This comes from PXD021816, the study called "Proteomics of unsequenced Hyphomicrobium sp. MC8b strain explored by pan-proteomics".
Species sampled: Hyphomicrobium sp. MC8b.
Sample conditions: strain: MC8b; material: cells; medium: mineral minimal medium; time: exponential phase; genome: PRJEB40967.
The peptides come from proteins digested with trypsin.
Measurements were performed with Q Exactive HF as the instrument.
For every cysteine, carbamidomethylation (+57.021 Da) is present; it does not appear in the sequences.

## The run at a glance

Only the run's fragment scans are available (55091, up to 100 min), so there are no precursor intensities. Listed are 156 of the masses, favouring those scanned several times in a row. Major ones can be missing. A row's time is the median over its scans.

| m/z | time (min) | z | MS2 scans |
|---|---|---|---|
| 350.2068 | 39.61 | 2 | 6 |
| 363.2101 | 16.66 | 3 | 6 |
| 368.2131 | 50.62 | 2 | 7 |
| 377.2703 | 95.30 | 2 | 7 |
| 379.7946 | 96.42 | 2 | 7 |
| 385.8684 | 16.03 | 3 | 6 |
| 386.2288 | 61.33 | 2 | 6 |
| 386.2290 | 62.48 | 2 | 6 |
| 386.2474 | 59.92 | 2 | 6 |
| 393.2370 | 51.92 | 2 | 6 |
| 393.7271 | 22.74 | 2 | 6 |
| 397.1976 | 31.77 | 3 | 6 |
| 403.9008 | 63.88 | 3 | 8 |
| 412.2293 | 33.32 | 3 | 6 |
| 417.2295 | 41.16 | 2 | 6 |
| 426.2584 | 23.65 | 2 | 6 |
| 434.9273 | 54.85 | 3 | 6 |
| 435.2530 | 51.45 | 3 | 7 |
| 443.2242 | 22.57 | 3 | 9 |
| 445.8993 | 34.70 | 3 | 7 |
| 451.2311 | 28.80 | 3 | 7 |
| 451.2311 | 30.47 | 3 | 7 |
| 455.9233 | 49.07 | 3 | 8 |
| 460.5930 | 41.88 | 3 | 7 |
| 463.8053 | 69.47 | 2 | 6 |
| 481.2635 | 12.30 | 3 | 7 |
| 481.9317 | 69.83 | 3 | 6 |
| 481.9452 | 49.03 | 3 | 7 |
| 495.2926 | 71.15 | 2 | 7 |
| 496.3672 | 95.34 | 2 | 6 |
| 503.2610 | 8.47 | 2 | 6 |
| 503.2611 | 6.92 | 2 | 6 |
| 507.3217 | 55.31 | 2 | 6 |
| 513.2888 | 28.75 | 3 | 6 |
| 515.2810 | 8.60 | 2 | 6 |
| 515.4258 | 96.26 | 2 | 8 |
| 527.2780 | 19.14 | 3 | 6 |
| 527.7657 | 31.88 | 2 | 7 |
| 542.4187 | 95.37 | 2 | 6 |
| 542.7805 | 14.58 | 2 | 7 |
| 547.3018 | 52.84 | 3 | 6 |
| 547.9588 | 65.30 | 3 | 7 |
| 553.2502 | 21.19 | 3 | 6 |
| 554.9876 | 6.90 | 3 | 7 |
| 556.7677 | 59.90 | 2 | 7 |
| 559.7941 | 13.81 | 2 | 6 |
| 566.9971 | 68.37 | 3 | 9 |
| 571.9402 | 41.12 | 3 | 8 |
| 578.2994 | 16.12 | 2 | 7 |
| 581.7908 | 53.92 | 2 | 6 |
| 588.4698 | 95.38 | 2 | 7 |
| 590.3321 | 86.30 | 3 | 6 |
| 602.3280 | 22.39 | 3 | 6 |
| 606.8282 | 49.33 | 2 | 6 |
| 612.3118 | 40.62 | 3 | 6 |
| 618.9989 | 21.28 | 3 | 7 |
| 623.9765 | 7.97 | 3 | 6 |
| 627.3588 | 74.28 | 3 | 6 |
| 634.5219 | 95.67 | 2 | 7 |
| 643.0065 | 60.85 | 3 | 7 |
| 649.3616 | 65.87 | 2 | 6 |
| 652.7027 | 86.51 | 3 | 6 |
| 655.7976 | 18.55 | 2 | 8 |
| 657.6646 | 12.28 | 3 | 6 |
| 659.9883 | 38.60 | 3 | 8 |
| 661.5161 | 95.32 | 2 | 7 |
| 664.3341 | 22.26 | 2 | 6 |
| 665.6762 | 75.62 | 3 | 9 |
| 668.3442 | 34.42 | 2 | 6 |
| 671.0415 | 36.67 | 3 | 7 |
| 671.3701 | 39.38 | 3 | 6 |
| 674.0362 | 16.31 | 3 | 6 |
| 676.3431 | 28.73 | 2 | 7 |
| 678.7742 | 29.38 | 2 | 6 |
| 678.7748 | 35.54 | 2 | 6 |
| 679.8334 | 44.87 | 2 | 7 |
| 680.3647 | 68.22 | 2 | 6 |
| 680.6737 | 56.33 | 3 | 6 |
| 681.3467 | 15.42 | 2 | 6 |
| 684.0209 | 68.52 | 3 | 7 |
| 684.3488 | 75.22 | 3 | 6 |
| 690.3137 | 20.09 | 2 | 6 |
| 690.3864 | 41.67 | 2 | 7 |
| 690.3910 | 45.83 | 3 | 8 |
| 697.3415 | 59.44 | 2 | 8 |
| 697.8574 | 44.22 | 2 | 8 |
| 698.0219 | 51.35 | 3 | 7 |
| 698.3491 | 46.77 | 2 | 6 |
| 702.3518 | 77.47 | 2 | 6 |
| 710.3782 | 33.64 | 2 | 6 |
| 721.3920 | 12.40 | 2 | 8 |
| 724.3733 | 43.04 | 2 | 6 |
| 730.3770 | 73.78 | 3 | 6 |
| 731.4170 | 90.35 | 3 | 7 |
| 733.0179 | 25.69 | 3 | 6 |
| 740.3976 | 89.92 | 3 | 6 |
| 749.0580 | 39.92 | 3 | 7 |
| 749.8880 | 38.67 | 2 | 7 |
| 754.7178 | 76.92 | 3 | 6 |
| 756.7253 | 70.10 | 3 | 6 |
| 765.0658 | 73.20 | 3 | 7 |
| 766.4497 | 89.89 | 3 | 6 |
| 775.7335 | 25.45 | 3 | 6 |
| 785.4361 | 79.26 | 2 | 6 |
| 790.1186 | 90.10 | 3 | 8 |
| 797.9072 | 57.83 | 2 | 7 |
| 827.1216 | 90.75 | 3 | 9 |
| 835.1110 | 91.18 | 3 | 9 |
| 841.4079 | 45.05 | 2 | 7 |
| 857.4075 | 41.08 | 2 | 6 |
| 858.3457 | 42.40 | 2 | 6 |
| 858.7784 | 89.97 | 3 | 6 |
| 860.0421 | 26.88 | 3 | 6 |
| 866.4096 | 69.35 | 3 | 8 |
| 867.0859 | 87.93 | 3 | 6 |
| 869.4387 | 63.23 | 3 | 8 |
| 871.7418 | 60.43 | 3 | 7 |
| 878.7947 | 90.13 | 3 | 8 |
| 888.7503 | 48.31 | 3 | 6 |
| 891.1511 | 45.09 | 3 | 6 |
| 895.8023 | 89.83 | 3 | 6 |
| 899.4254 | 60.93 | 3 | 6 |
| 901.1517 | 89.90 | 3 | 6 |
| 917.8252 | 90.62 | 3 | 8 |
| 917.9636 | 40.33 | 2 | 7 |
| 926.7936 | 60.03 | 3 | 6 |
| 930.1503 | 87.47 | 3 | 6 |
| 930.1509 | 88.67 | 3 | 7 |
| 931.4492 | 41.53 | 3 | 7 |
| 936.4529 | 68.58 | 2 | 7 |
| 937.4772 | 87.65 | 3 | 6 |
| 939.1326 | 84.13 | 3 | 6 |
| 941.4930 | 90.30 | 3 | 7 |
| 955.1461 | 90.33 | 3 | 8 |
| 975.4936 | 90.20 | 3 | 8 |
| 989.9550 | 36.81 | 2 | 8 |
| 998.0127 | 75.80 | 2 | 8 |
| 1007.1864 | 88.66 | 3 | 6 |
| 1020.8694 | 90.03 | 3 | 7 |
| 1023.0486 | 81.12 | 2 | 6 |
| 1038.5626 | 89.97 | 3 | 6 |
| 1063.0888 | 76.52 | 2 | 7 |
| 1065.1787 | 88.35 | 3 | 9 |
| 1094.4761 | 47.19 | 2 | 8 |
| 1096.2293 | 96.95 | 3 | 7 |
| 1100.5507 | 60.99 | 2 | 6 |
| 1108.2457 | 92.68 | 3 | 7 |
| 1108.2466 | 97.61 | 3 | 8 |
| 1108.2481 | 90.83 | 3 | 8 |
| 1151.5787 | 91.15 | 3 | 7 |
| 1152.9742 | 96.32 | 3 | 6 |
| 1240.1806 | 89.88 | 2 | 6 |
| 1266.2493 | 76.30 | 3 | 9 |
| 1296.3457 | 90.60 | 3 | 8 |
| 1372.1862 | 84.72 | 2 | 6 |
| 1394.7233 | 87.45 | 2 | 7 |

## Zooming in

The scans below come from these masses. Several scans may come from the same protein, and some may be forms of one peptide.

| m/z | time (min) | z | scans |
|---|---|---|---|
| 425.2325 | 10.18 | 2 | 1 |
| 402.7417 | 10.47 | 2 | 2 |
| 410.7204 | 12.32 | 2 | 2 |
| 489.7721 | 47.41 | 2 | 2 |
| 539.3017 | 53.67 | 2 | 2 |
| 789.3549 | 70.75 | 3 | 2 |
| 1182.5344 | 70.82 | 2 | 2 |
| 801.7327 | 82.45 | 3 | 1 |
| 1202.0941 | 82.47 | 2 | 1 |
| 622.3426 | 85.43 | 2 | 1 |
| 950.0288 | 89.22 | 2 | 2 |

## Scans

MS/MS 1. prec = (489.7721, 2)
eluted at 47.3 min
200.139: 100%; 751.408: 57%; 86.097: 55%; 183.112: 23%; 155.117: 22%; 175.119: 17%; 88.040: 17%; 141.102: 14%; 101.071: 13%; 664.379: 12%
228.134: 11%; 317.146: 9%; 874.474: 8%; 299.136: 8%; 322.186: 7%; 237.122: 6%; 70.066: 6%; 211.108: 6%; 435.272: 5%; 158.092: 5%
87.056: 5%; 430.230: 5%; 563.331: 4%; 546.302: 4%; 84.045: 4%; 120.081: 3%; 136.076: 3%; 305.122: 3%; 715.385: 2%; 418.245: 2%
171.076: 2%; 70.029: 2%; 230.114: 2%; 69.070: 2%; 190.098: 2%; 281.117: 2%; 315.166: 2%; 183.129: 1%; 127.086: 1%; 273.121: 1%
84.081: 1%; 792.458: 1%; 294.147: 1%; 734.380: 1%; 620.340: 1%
Top hit: NISTQIFR (prob. 99%)
Source protein: ATP synthase gamma chain (atpG, A0A1I7NTF7, Hyphomicrobium facile)
Ion assignments: y1+ (175.119), y2+ (322.186), y3+ (435.272), y4+ (563.331), y5+ (664.379), y6+ (751.408), b2+ (228.134), b3+ (315.166), y1-NH3+ (158.092), y3-NH3+ (418.245), y4-NH3+ (546.302), y6-NH3+ (734.380), b2-NH3+ (211.108), a1+ (87.056), a2+ (200.139), int TQ (230.114), int STQ-H2O (299.136), int STQ (317.146), int ISTQ (430.230), imm(Q-NH3) (84.045), imm(L/I) (86.097), imm(Q) (101.071), imm(F) (120.081)

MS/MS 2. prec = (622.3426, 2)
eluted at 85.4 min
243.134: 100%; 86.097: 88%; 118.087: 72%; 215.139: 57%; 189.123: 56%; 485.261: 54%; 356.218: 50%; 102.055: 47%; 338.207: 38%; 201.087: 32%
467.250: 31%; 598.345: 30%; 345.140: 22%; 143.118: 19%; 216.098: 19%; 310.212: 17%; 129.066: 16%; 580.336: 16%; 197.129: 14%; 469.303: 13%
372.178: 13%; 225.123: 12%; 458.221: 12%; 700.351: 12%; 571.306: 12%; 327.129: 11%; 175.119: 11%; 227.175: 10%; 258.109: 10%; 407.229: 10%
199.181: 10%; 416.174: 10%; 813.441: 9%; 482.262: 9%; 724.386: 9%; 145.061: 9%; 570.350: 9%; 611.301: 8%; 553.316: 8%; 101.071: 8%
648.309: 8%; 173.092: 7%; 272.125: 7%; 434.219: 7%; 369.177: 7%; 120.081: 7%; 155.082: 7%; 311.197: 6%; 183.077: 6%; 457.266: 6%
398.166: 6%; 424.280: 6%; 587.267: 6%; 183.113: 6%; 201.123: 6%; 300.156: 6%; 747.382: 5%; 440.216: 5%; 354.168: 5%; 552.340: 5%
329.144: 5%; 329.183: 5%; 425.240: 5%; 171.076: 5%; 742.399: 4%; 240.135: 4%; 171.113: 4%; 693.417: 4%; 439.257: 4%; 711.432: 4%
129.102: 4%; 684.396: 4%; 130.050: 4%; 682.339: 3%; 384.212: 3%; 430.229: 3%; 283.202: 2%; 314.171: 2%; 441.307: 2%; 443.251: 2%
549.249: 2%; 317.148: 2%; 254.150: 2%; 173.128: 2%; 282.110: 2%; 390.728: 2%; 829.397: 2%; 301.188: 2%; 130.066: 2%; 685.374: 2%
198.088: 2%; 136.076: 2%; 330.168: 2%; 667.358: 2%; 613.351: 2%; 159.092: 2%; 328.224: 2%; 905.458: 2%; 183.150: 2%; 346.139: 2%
Top hit: ELIEIISGAEAV (prob. 90%)
Source protein: ATP synthase gamma chain (atpG, A0A1I7NTF7, Hyphomicrobium facile)
Ion assignments: y1+ (118.087), y2+ (189.123), b2+ (243.134), b3+ (356.218), b4+ (485.261), b5+ (598.345), b6+ (711.432), y2-H2O+ (171.113), y3-H2O+ (300.156), b2-H2O+ (225.123), b3-H2O+ (338.207), b4-H2O+ (467.250), b5-H2O+ (580.336), b6-H2O+ (693.417), a1+ (102.055), a2+ (215.139), a3+ (328.224), a4+ (457.266), a5+ (570.350), int GA-CO (101.071), int GA (129.066), int SG (145.061), int AE-CO (173.092), int IS-CO (173.128), int AE-H2O (183.077), int IS-H2O (183.113), int SGA-H2O (198.088), int LI-CO (199.181), int AE (201.087), int IS (201.123), int SGA (216.098), int LI (227.175), int GAE (258.109), int AEA (272.125), int GAEA (329.144), int ISGA (329.183), int SGAE (345.140), int EIIS (443.251), int LIEI (469.303), imm(L/I) (86.097)

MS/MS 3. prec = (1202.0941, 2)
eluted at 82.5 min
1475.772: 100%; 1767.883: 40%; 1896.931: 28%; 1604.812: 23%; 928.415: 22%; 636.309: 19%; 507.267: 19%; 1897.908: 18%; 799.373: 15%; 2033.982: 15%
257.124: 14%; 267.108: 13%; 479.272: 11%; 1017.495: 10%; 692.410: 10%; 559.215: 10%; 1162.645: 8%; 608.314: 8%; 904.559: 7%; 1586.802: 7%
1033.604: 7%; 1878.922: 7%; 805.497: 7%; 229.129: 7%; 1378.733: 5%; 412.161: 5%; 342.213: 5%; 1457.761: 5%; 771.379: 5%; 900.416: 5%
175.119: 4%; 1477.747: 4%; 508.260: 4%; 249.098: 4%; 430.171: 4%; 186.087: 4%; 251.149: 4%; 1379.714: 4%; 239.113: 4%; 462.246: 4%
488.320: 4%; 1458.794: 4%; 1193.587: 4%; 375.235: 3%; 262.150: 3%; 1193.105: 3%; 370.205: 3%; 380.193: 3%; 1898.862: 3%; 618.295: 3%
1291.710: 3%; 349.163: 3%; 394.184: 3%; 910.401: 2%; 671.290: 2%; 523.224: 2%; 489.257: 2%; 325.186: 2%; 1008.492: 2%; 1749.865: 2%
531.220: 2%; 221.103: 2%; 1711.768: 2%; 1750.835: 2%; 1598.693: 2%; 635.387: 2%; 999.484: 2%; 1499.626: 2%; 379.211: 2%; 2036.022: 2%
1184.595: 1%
Top hit: GATAIHEYEPGEDEVLGFLLSR (prob. 90%)
Source protein: a variant or close relative of ATP synthase gamma chain (atpG, A0A1I7NTF7, Hyphomicrobium facile)
Ion assignments: y1+ (175.119), y2+ (262.150), y3+ (375.235), y4+ (488.320), y5+ (635.387), y6+ (692.410), y7+ (805.497), y8+ (904.559), y9+ (1033.604), b14+ (1499.626), b15+ (1598.693), b16+ (1711.768), p-NH3++ (1193.587)

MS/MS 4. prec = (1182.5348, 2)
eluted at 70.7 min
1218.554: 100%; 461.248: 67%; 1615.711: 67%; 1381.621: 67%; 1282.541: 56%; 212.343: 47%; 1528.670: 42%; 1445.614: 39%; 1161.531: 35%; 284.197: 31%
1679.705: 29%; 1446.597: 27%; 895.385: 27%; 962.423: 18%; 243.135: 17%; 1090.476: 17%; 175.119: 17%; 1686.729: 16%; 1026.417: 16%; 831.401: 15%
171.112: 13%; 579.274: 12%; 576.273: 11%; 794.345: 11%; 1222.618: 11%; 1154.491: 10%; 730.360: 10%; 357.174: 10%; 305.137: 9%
Top hit: GLLENSASFYGSQMTAMDNATR (prob. 90%)
Source protein: ATP synthase gamma chain (atpG, A0A1I7NTF7, Hyphomicrobium facile)
Ion assignments: y1+ (175.119), y4+ (461.248), y5+ (576.273), y12+ (1282.541), y13+ (1445.614), y15+ (1679.705), b2+ (171.112), b3+ (284.197), int LEN (357.174)

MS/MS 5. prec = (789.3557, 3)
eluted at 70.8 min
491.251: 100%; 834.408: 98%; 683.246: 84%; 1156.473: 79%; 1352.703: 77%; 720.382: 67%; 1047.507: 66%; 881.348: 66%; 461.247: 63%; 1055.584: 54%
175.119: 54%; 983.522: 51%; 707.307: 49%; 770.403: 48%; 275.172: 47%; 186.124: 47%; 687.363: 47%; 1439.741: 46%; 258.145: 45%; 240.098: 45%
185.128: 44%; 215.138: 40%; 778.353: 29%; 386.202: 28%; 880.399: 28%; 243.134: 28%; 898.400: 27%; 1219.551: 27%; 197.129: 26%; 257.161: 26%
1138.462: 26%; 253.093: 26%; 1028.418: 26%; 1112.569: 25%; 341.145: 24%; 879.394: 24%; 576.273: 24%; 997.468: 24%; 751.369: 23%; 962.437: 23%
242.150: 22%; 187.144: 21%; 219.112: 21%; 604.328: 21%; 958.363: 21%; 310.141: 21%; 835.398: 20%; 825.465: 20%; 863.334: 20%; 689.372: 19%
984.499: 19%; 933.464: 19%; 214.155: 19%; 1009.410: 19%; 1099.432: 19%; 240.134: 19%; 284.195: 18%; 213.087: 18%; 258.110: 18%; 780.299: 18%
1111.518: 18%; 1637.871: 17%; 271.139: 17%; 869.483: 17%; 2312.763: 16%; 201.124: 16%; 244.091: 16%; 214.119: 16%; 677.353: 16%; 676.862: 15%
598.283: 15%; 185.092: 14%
Top hit: GLLEN[Deamidated]SASFYGSQMTAMDNATR isolated at M+1 (prob. 65%) / GLLENSASFYGSQ[Deamidated]MTAMDNATR isolated at M+1 (prob. 20%) / GLLENSASFYGSQMTAMDNATR isolated at M+2 (prob. 10%)
Source protein: ATP synthase gamma chain (atpG, A0A1I7NTF7, Hyphomicrobium facile)
Ion assignments (top candidate): y1+ (175.119), y4+ (461.247), y5+ (576.273), y6+ (707.307), y7+ (778.353), y8+ (879.394), b3+ (284.195), b6-NH3+ (598.283), y8+ isotope (880.399)

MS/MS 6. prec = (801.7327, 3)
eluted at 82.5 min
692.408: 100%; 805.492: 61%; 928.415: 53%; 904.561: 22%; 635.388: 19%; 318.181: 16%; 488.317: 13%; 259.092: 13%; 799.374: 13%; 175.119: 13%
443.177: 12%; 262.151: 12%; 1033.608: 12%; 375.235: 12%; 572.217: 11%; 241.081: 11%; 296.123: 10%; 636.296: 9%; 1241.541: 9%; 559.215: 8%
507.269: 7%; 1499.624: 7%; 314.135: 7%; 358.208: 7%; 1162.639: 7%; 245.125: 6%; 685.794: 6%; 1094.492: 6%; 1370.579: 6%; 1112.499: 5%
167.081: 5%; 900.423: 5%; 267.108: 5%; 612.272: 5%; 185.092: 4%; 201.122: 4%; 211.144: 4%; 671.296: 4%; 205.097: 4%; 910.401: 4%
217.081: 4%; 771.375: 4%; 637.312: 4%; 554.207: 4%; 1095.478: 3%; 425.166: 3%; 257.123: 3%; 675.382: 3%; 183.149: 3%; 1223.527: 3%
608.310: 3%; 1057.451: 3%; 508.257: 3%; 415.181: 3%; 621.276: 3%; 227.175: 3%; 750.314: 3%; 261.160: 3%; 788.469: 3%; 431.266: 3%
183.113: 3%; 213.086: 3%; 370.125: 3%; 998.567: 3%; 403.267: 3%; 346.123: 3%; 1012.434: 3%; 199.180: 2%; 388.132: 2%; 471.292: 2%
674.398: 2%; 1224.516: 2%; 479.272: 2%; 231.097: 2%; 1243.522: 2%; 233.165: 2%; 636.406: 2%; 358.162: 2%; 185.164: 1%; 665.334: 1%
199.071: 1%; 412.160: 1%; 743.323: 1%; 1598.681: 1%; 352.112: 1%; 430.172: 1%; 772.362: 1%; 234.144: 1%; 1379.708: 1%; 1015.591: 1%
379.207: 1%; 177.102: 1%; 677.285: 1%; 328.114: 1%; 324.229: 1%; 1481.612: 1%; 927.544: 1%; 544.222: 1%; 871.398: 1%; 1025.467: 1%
Top hit: GATAIHEYEPGDEEVLGFLLSR (prob. 55%) / GATAIHEYEPGEDEVLGFLLSR (prob. 15%)
Ion assignments (top candidate): y1+ (175.119), y2+ (262.151), y3+ (375.235), y4+ (488.317), y5+ (635.388), y6+ (692.408), y7+ (805.492), y8+ (904.561), y9+ (1033.608), y10+ (1162.639), b12+ (1241.541), b12++ (621.276), b13+ (1370.579), b13++ (685.794), b14+ (1499.624), b14++ (750.314), b15+ (1598.681), y2-NH3+ (245.125), y3-NH3+ (358.208), y4-NH3+ (471.292), y6-H2O+ (674.398), y6-NH3+ (675.382), y7-NH3+ (788.469), y9-H2O+ (1015.591), b12-H2O+ (1223.527), b12-H2O++ (612.272), b14-H2O+ (1481.612), int GF-CO (177.102), int LS-H2O (183.113), int LL-CO (199.180), int LS (201.122), int GF (205.097), int LL (227.175), int EE-CO (231.097), int FL-CO (233.165), int EE-H2O (241.081), int EE (259.092), int FL (261.160), int HE (267.108), int LGF (318.181), int EEV (358.162), int HEY-H2O (412.160), int HEY (430.172), int LGFL (431.266), int HEYE (559.215)

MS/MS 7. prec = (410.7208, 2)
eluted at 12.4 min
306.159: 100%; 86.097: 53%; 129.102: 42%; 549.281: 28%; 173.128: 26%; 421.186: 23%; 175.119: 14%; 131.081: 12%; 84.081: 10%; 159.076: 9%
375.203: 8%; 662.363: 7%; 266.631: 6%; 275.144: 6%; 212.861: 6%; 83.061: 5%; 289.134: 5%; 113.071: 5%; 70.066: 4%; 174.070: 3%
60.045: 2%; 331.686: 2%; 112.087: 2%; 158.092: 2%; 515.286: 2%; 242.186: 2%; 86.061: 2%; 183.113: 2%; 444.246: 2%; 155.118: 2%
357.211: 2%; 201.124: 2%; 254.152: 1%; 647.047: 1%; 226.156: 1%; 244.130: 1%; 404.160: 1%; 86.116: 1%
Top hit: ASLKDMR (prob. 99%)
Source protein: ATP synthase gamma chain (atpG, A0A1I7NTF7, Hyphomicrobium facile)
Ion assignments: y1+ (175.119), y2+ (306.159), y3+ (421.186), y4+ (549.281), y4++ (275.144), y5+ (662.363), y5++ (331.686), y6++ (375.203), b2+ (159.076), b5+ (515.286), y1-NH3+ (158.092), y2-NH3+ (289.134), y3-NH3+ (404.160), y4-NH3++ (266.631), b3-H2O+ (254.152), a2+ (131.081), int SL-CO (173.128), int SL-H2O (183.113), int SL (201.124), int LK (242.186), int KD (244.130), int LKD (357.211), int SLKD (444.246), imm(S) (60.045), imm(K-NH3) (84.081), imm(L/I) (86.097), imm(R-NH3) (112.087)

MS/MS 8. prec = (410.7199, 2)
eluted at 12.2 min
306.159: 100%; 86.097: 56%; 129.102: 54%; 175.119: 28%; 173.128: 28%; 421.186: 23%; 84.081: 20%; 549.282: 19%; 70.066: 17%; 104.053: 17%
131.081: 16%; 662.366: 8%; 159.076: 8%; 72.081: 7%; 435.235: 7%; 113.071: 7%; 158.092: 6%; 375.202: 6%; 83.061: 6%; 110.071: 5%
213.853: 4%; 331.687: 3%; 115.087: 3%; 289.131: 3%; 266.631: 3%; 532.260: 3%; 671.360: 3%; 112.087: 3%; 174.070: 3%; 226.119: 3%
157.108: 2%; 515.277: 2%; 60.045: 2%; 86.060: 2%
The same precursor as scan 7 and at about the same time. The peaks in common include that scan's b5+, y1+, y2+, y3+, y4+, y5+, y5++ and y6++.
Top hit: ASLKDMR (prob. 99%)
Source protein: ATP synthase gamma chain (atpG, A0A1I7NTF7, Hyphomicrobium facile)
Ion assignments: y1+ (175.119), y2+ (306.159), y3+ (421.186), y4+ (549.282), y5+ (662.366), y5++ (331.687), y6++ (375.202), b2+ (159.076), b5+ (515.277), y1-H2O+ (157.108), y1-NH3+ (158.092), y2-NH3+ (289.131), y4-NH3+ (532.260), y4-NH3++ (266.631), a2+ (131.081), imm(S) (60.045), imm(K-NH3) (84.081), imm(L/I) (86.097), imm(M) (104.053), imm(R-NH3) (112.087)

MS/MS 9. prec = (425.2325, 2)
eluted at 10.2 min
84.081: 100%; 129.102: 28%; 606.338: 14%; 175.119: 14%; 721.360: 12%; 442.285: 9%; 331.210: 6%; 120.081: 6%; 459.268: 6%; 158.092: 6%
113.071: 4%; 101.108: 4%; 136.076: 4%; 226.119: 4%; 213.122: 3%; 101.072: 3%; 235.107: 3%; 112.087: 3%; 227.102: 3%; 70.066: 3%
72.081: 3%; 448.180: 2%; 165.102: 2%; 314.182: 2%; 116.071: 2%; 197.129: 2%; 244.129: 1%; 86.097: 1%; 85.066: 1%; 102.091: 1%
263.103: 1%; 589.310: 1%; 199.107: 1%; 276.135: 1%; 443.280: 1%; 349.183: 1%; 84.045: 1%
Top hit: KDFQGVR (prob. 99%)
Source protein: ATP synthase gamma chain (atpG, A0A1I7NTF7, Hyphomicrobium facile)
Ion assignments: y1+ (175.119), y3+ (331.210), y4+ (459.268), y5+ (606.338), y6+ (721.360), b2+ (244.129), y1-NH3+ (158.092), y3-NH3+ (314.182), y5-NH3+ (589.310), b2-H2O+ (226.119), b2-NH3+ (227.102), a1+ (101.108), int DFQG (448.180), imm(V) (72.081), imm(Q-NH3) (84.045), imm(K-NH3) (84.081), imm(Q) (101.072), imm(R-NH3) (112.087), imm(F) (120.081)

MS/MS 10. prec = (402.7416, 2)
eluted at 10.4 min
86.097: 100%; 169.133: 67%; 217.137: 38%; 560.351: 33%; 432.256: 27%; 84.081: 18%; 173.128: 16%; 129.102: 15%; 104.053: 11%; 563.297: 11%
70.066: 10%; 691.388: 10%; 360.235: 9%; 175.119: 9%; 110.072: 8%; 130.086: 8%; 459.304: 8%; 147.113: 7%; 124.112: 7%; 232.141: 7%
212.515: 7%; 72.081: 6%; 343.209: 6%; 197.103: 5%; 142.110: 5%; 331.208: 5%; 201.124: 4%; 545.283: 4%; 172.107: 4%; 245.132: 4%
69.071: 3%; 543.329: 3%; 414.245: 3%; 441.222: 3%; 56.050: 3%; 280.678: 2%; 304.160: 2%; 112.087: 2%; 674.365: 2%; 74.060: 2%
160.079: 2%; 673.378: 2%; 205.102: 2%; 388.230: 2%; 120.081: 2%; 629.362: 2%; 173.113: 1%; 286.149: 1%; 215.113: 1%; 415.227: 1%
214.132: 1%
Top hit: IMTVGRK (prob. 90%)
Source protein: a variant or close relative of ATP synthase gamma chain (atpG, A0A1I7NTF7, Hyphomicrobium facile)
Ion assignments: y1+ (147.113), y3+ (360.235), y4+ (459.304), y5+ (560.351), y5++ (280.678), y6+ (691.388), b2+ (245.132), y1-H2O+ (129.102), y1-NH3+ (130.086), y3-NH3+ (343.209), y5-NH3+ (543.329), y6-H2O+ (673.378), y6-NH3+ (674.365), a2+ (217.137), int TV-CO (173.128), int TV (201.124), int GR (214.132), int TVGR (414.245), imm(V) (72.081), imm(T) (74.060), imm(K-NH3) (84.081), imm(L/I) (86.097), imm(M) (104.053), imm(R-NH3) (112.087)

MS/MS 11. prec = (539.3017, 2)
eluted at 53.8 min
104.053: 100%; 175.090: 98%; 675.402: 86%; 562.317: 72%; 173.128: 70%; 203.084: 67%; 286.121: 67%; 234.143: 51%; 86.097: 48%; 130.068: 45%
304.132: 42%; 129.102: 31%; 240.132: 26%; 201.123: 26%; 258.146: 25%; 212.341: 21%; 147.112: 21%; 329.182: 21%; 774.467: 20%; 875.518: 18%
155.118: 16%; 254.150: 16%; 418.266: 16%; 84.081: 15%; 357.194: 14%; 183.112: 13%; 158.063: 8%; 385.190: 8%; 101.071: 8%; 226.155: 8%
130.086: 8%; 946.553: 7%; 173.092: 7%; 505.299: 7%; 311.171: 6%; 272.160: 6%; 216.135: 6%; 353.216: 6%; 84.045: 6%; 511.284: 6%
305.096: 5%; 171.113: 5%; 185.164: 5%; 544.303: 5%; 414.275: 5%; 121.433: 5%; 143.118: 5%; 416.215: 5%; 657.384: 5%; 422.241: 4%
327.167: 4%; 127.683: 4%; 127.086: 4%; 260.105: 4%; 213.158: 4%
Top hit: MATVLGSLASK (prob. 99%)
Source protein: a variant or close relative of ATP synthase gamma chain (atpG, A0A1I7NTF7, Hyphomicrobium facile)
Ion assignments: y1+ (147.112), y2+ (234.143), y4+ (418.266), y5+ (505.299), y6+ (562.317), y7+ (675.402), y8+ (774.467), y9+ (875.518), y10+ (946.553), b2+ (203.084), b3+ (304.132), y1-H2O+ (129.102), y1-NH3+ (130.086), y2-H2O+ (216.135), y6-H2O+ (544.303), y7-H2O+ (657.384), b3-H2O+ (286.121), b4-H2O+ (385.190), a2+ (175.090), int LG-CO (143.118), int LG (171.113), int AT (173.092), int TV-CO (173.128), int TV-H2O (183.112), int VL-CO (185.164), int TV (201.123), int VL (213.158), int LGS-H2O (240.132), int ATV-H2O (254.150), int LGS (258.146), int ATV (272.160), int GSLA (329.182), imm(K-NH3) (84.081), imm(L/I) (86.097), imm(M) (104.053)

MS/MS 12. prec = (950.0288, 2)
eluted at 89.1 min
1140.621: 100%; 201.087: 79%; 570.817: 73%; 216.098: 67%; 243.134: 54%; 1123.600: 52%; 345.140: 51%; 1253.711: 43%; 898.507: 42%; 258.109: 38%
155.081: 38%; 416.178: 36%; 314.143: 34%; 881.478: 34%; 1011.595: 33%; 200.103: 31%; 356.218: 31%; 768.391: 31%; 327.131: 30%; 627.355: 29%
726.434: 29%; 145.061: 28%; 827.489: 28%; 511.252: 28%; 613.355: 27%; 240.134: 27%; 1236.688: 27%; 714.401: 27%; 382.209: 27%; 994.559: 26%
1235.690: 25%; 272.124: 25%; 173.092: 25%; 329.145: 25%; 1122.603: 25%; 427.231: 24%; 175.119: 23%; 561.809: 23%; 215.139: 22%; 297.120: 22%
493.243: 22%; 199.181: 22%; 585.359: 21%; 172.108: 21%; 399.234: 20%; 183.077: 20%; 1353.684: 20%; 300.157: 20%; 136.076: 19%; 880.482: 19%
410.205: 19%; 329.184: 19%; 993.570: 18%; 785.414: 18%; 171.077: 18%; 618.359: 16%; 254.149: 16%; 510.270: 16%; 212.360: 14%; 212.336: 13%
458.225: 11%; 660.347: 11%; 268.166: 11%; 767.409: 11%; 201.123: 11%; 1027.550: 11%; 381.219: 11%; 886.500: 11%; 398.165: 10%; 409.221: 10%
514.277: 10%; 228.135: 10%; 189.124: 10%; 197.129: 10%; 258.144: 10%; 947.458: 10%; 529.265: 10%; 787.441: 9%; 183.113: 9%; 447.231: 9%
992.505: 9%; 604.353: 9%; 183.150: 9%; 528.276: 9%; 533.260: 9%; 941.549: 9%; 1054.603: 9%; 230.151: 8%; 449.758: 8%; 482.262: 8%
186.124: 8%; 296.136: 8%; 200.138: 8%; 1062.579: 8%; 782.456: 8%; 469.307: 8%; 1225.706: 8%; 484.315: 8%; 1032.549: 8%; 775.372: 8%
Compared with scan 2, the neutral mass is about 655.37 Da heavier. The peaks in common include that scan's y2+. Shifted by that mass: that scan's b2+ to 898.507 (b8+ here), b3+ to 1011.595 (b9+ here), b4+ to 1140.621 (b10+ here), b5+ to 1253.711 (b11+ here).
Top hit: QANITKELIEIISGAEAV (prob. 99%)
Source protein: ATP synthase gamma chain (atpG, A0A1I7NTF7, Hyphomicrobium facile)
Ion assignments: y2+ (189.124), y6+ (533.260), b2+ (200.103), b3+ (314.143), b4+ (427.231), b5+ (528.276), b7+ (785.414), b8+ (898.507), b9+ (1011.595), b10+ (1140.621), b10++ (570.817), b11+ (1253.711), b11++ (627.355), y3-H2O+ (300.157), b2-NH3+ (183.077), b3-H2O+ (296.136), b3-NH3+ (297.120), b4-H2O+ (409.221), b4-NH3+ (410.205), b5-H2O+ (510.270), b5-NH3+ (511.252), b7-H2O+ (767.409), b7-NH3+ (768.391), b8-H2O+ (880.482), b8-NH3+ (881.478), b9-H2O+ (993.570), b9-NH3+ (994.559), b10-H2O+ (1122.603), b10-NH3+ (1123.600), b10-H2O++ (561.809), b11-H2O+ (1235.690), b11-NH3+ (1236.688), b11-H2O++ (618.359), b15-H2O++ (782.456), a2+ (172.108), a4+ (399.234), int SG (145.061), int AE-CO (173.092), int IS-H2O (183.113), int IT-H2O (197.129), int NI-CO (200.138), int AE (201.087), int IS (201.123), int IT (215.139), int SGA (216.098), int NI (228.135), int TK (230.151), int KE-H2O (240.134), int EL (243.134), int GAE (258.109), int KE (258.144), int AEA (272.124), int GAEA (329.145), int NIT (329.184), int SGAE (345.140), int ELI (356.218), int KELI (484.315)

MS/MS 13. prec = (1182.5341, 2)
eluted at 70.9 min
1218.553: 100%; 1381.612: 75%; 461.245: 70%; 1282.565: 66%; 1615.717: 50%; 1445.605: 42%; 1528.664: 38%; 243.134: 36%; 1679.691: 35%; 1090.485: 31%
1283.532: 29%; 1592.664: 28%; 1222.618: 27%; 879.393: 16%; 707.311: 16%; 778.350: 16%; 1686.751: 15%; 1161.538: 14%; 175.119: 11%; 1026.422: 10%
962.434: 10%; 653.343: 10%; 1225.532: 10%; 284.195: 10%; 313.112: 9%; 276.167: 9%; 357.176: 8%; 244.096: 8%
The same precursor as scan 4 and at about the same time. Recurring here: scan 4's b3+, y1+, y4+, y12+, y13+ and y15+.
Top hit: GLLENSASFYGSQMTAMDNATR (prob. 99%)
Source protein: ATP synthase gamma chain (atpG, A0A1I7NTF7, Hyphomicrobium facile)
Ion assignments: y1+ (175.119), y2+ (276.167), y4+ (461.245), y6+ (707.311), y7+ (778.350), y8+ (879.393), y11+ (1225.532), y12+ (1282.565), y13+ (1445.605), y14+ (1592.664), y15+ (1679.691), b3+ (284.195), int LE (243.134), int LEN (357.176)

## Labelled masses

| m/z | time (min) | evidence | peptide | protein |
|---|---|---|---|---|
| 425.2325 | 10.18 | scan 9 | KDFQGVR | atpG |
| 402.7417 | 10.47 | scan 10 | IMTVGRK | a variant or close relative of atpG |
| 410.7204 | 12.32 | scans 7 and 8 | ASLKDMR | atpG |
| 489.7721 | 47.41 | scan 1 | NISTQIFR | atpG |
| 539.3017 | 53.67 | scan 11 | MATVLGSLASK | a variant or close relative of atpG |
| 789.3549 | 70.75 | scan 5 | GLLEN[Deamidated]SASFYGSQMTAMDNATR isolated at M+1 (uncertain) | atpG |
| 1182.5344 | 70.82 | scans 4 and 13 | GLLENSASFYGSQMTAMDNATR | atpG |
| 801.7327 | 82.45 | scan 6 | GATAIHEYEPGDEEVLGFLLSR (uncertain) | - |
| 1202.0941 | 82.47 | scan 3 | GATAIHEYEPGEDEVLGFLLSR | a variant or close relative of atpG |
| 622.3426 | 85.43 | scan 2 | ELIEIISGAEAV | atpG |
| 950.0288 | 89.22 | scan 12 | QANITKELIEIISGAEAV | atpG |

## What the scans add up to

- Scans 1, 2, 3, 4, 5, 7, 8, 9, 10, 11, 12 and 13: 9 peptides of ATP synthase gamma chain (atpG, A0A1I7NTF7, Hyphomicrobium facile) or of its close relatives.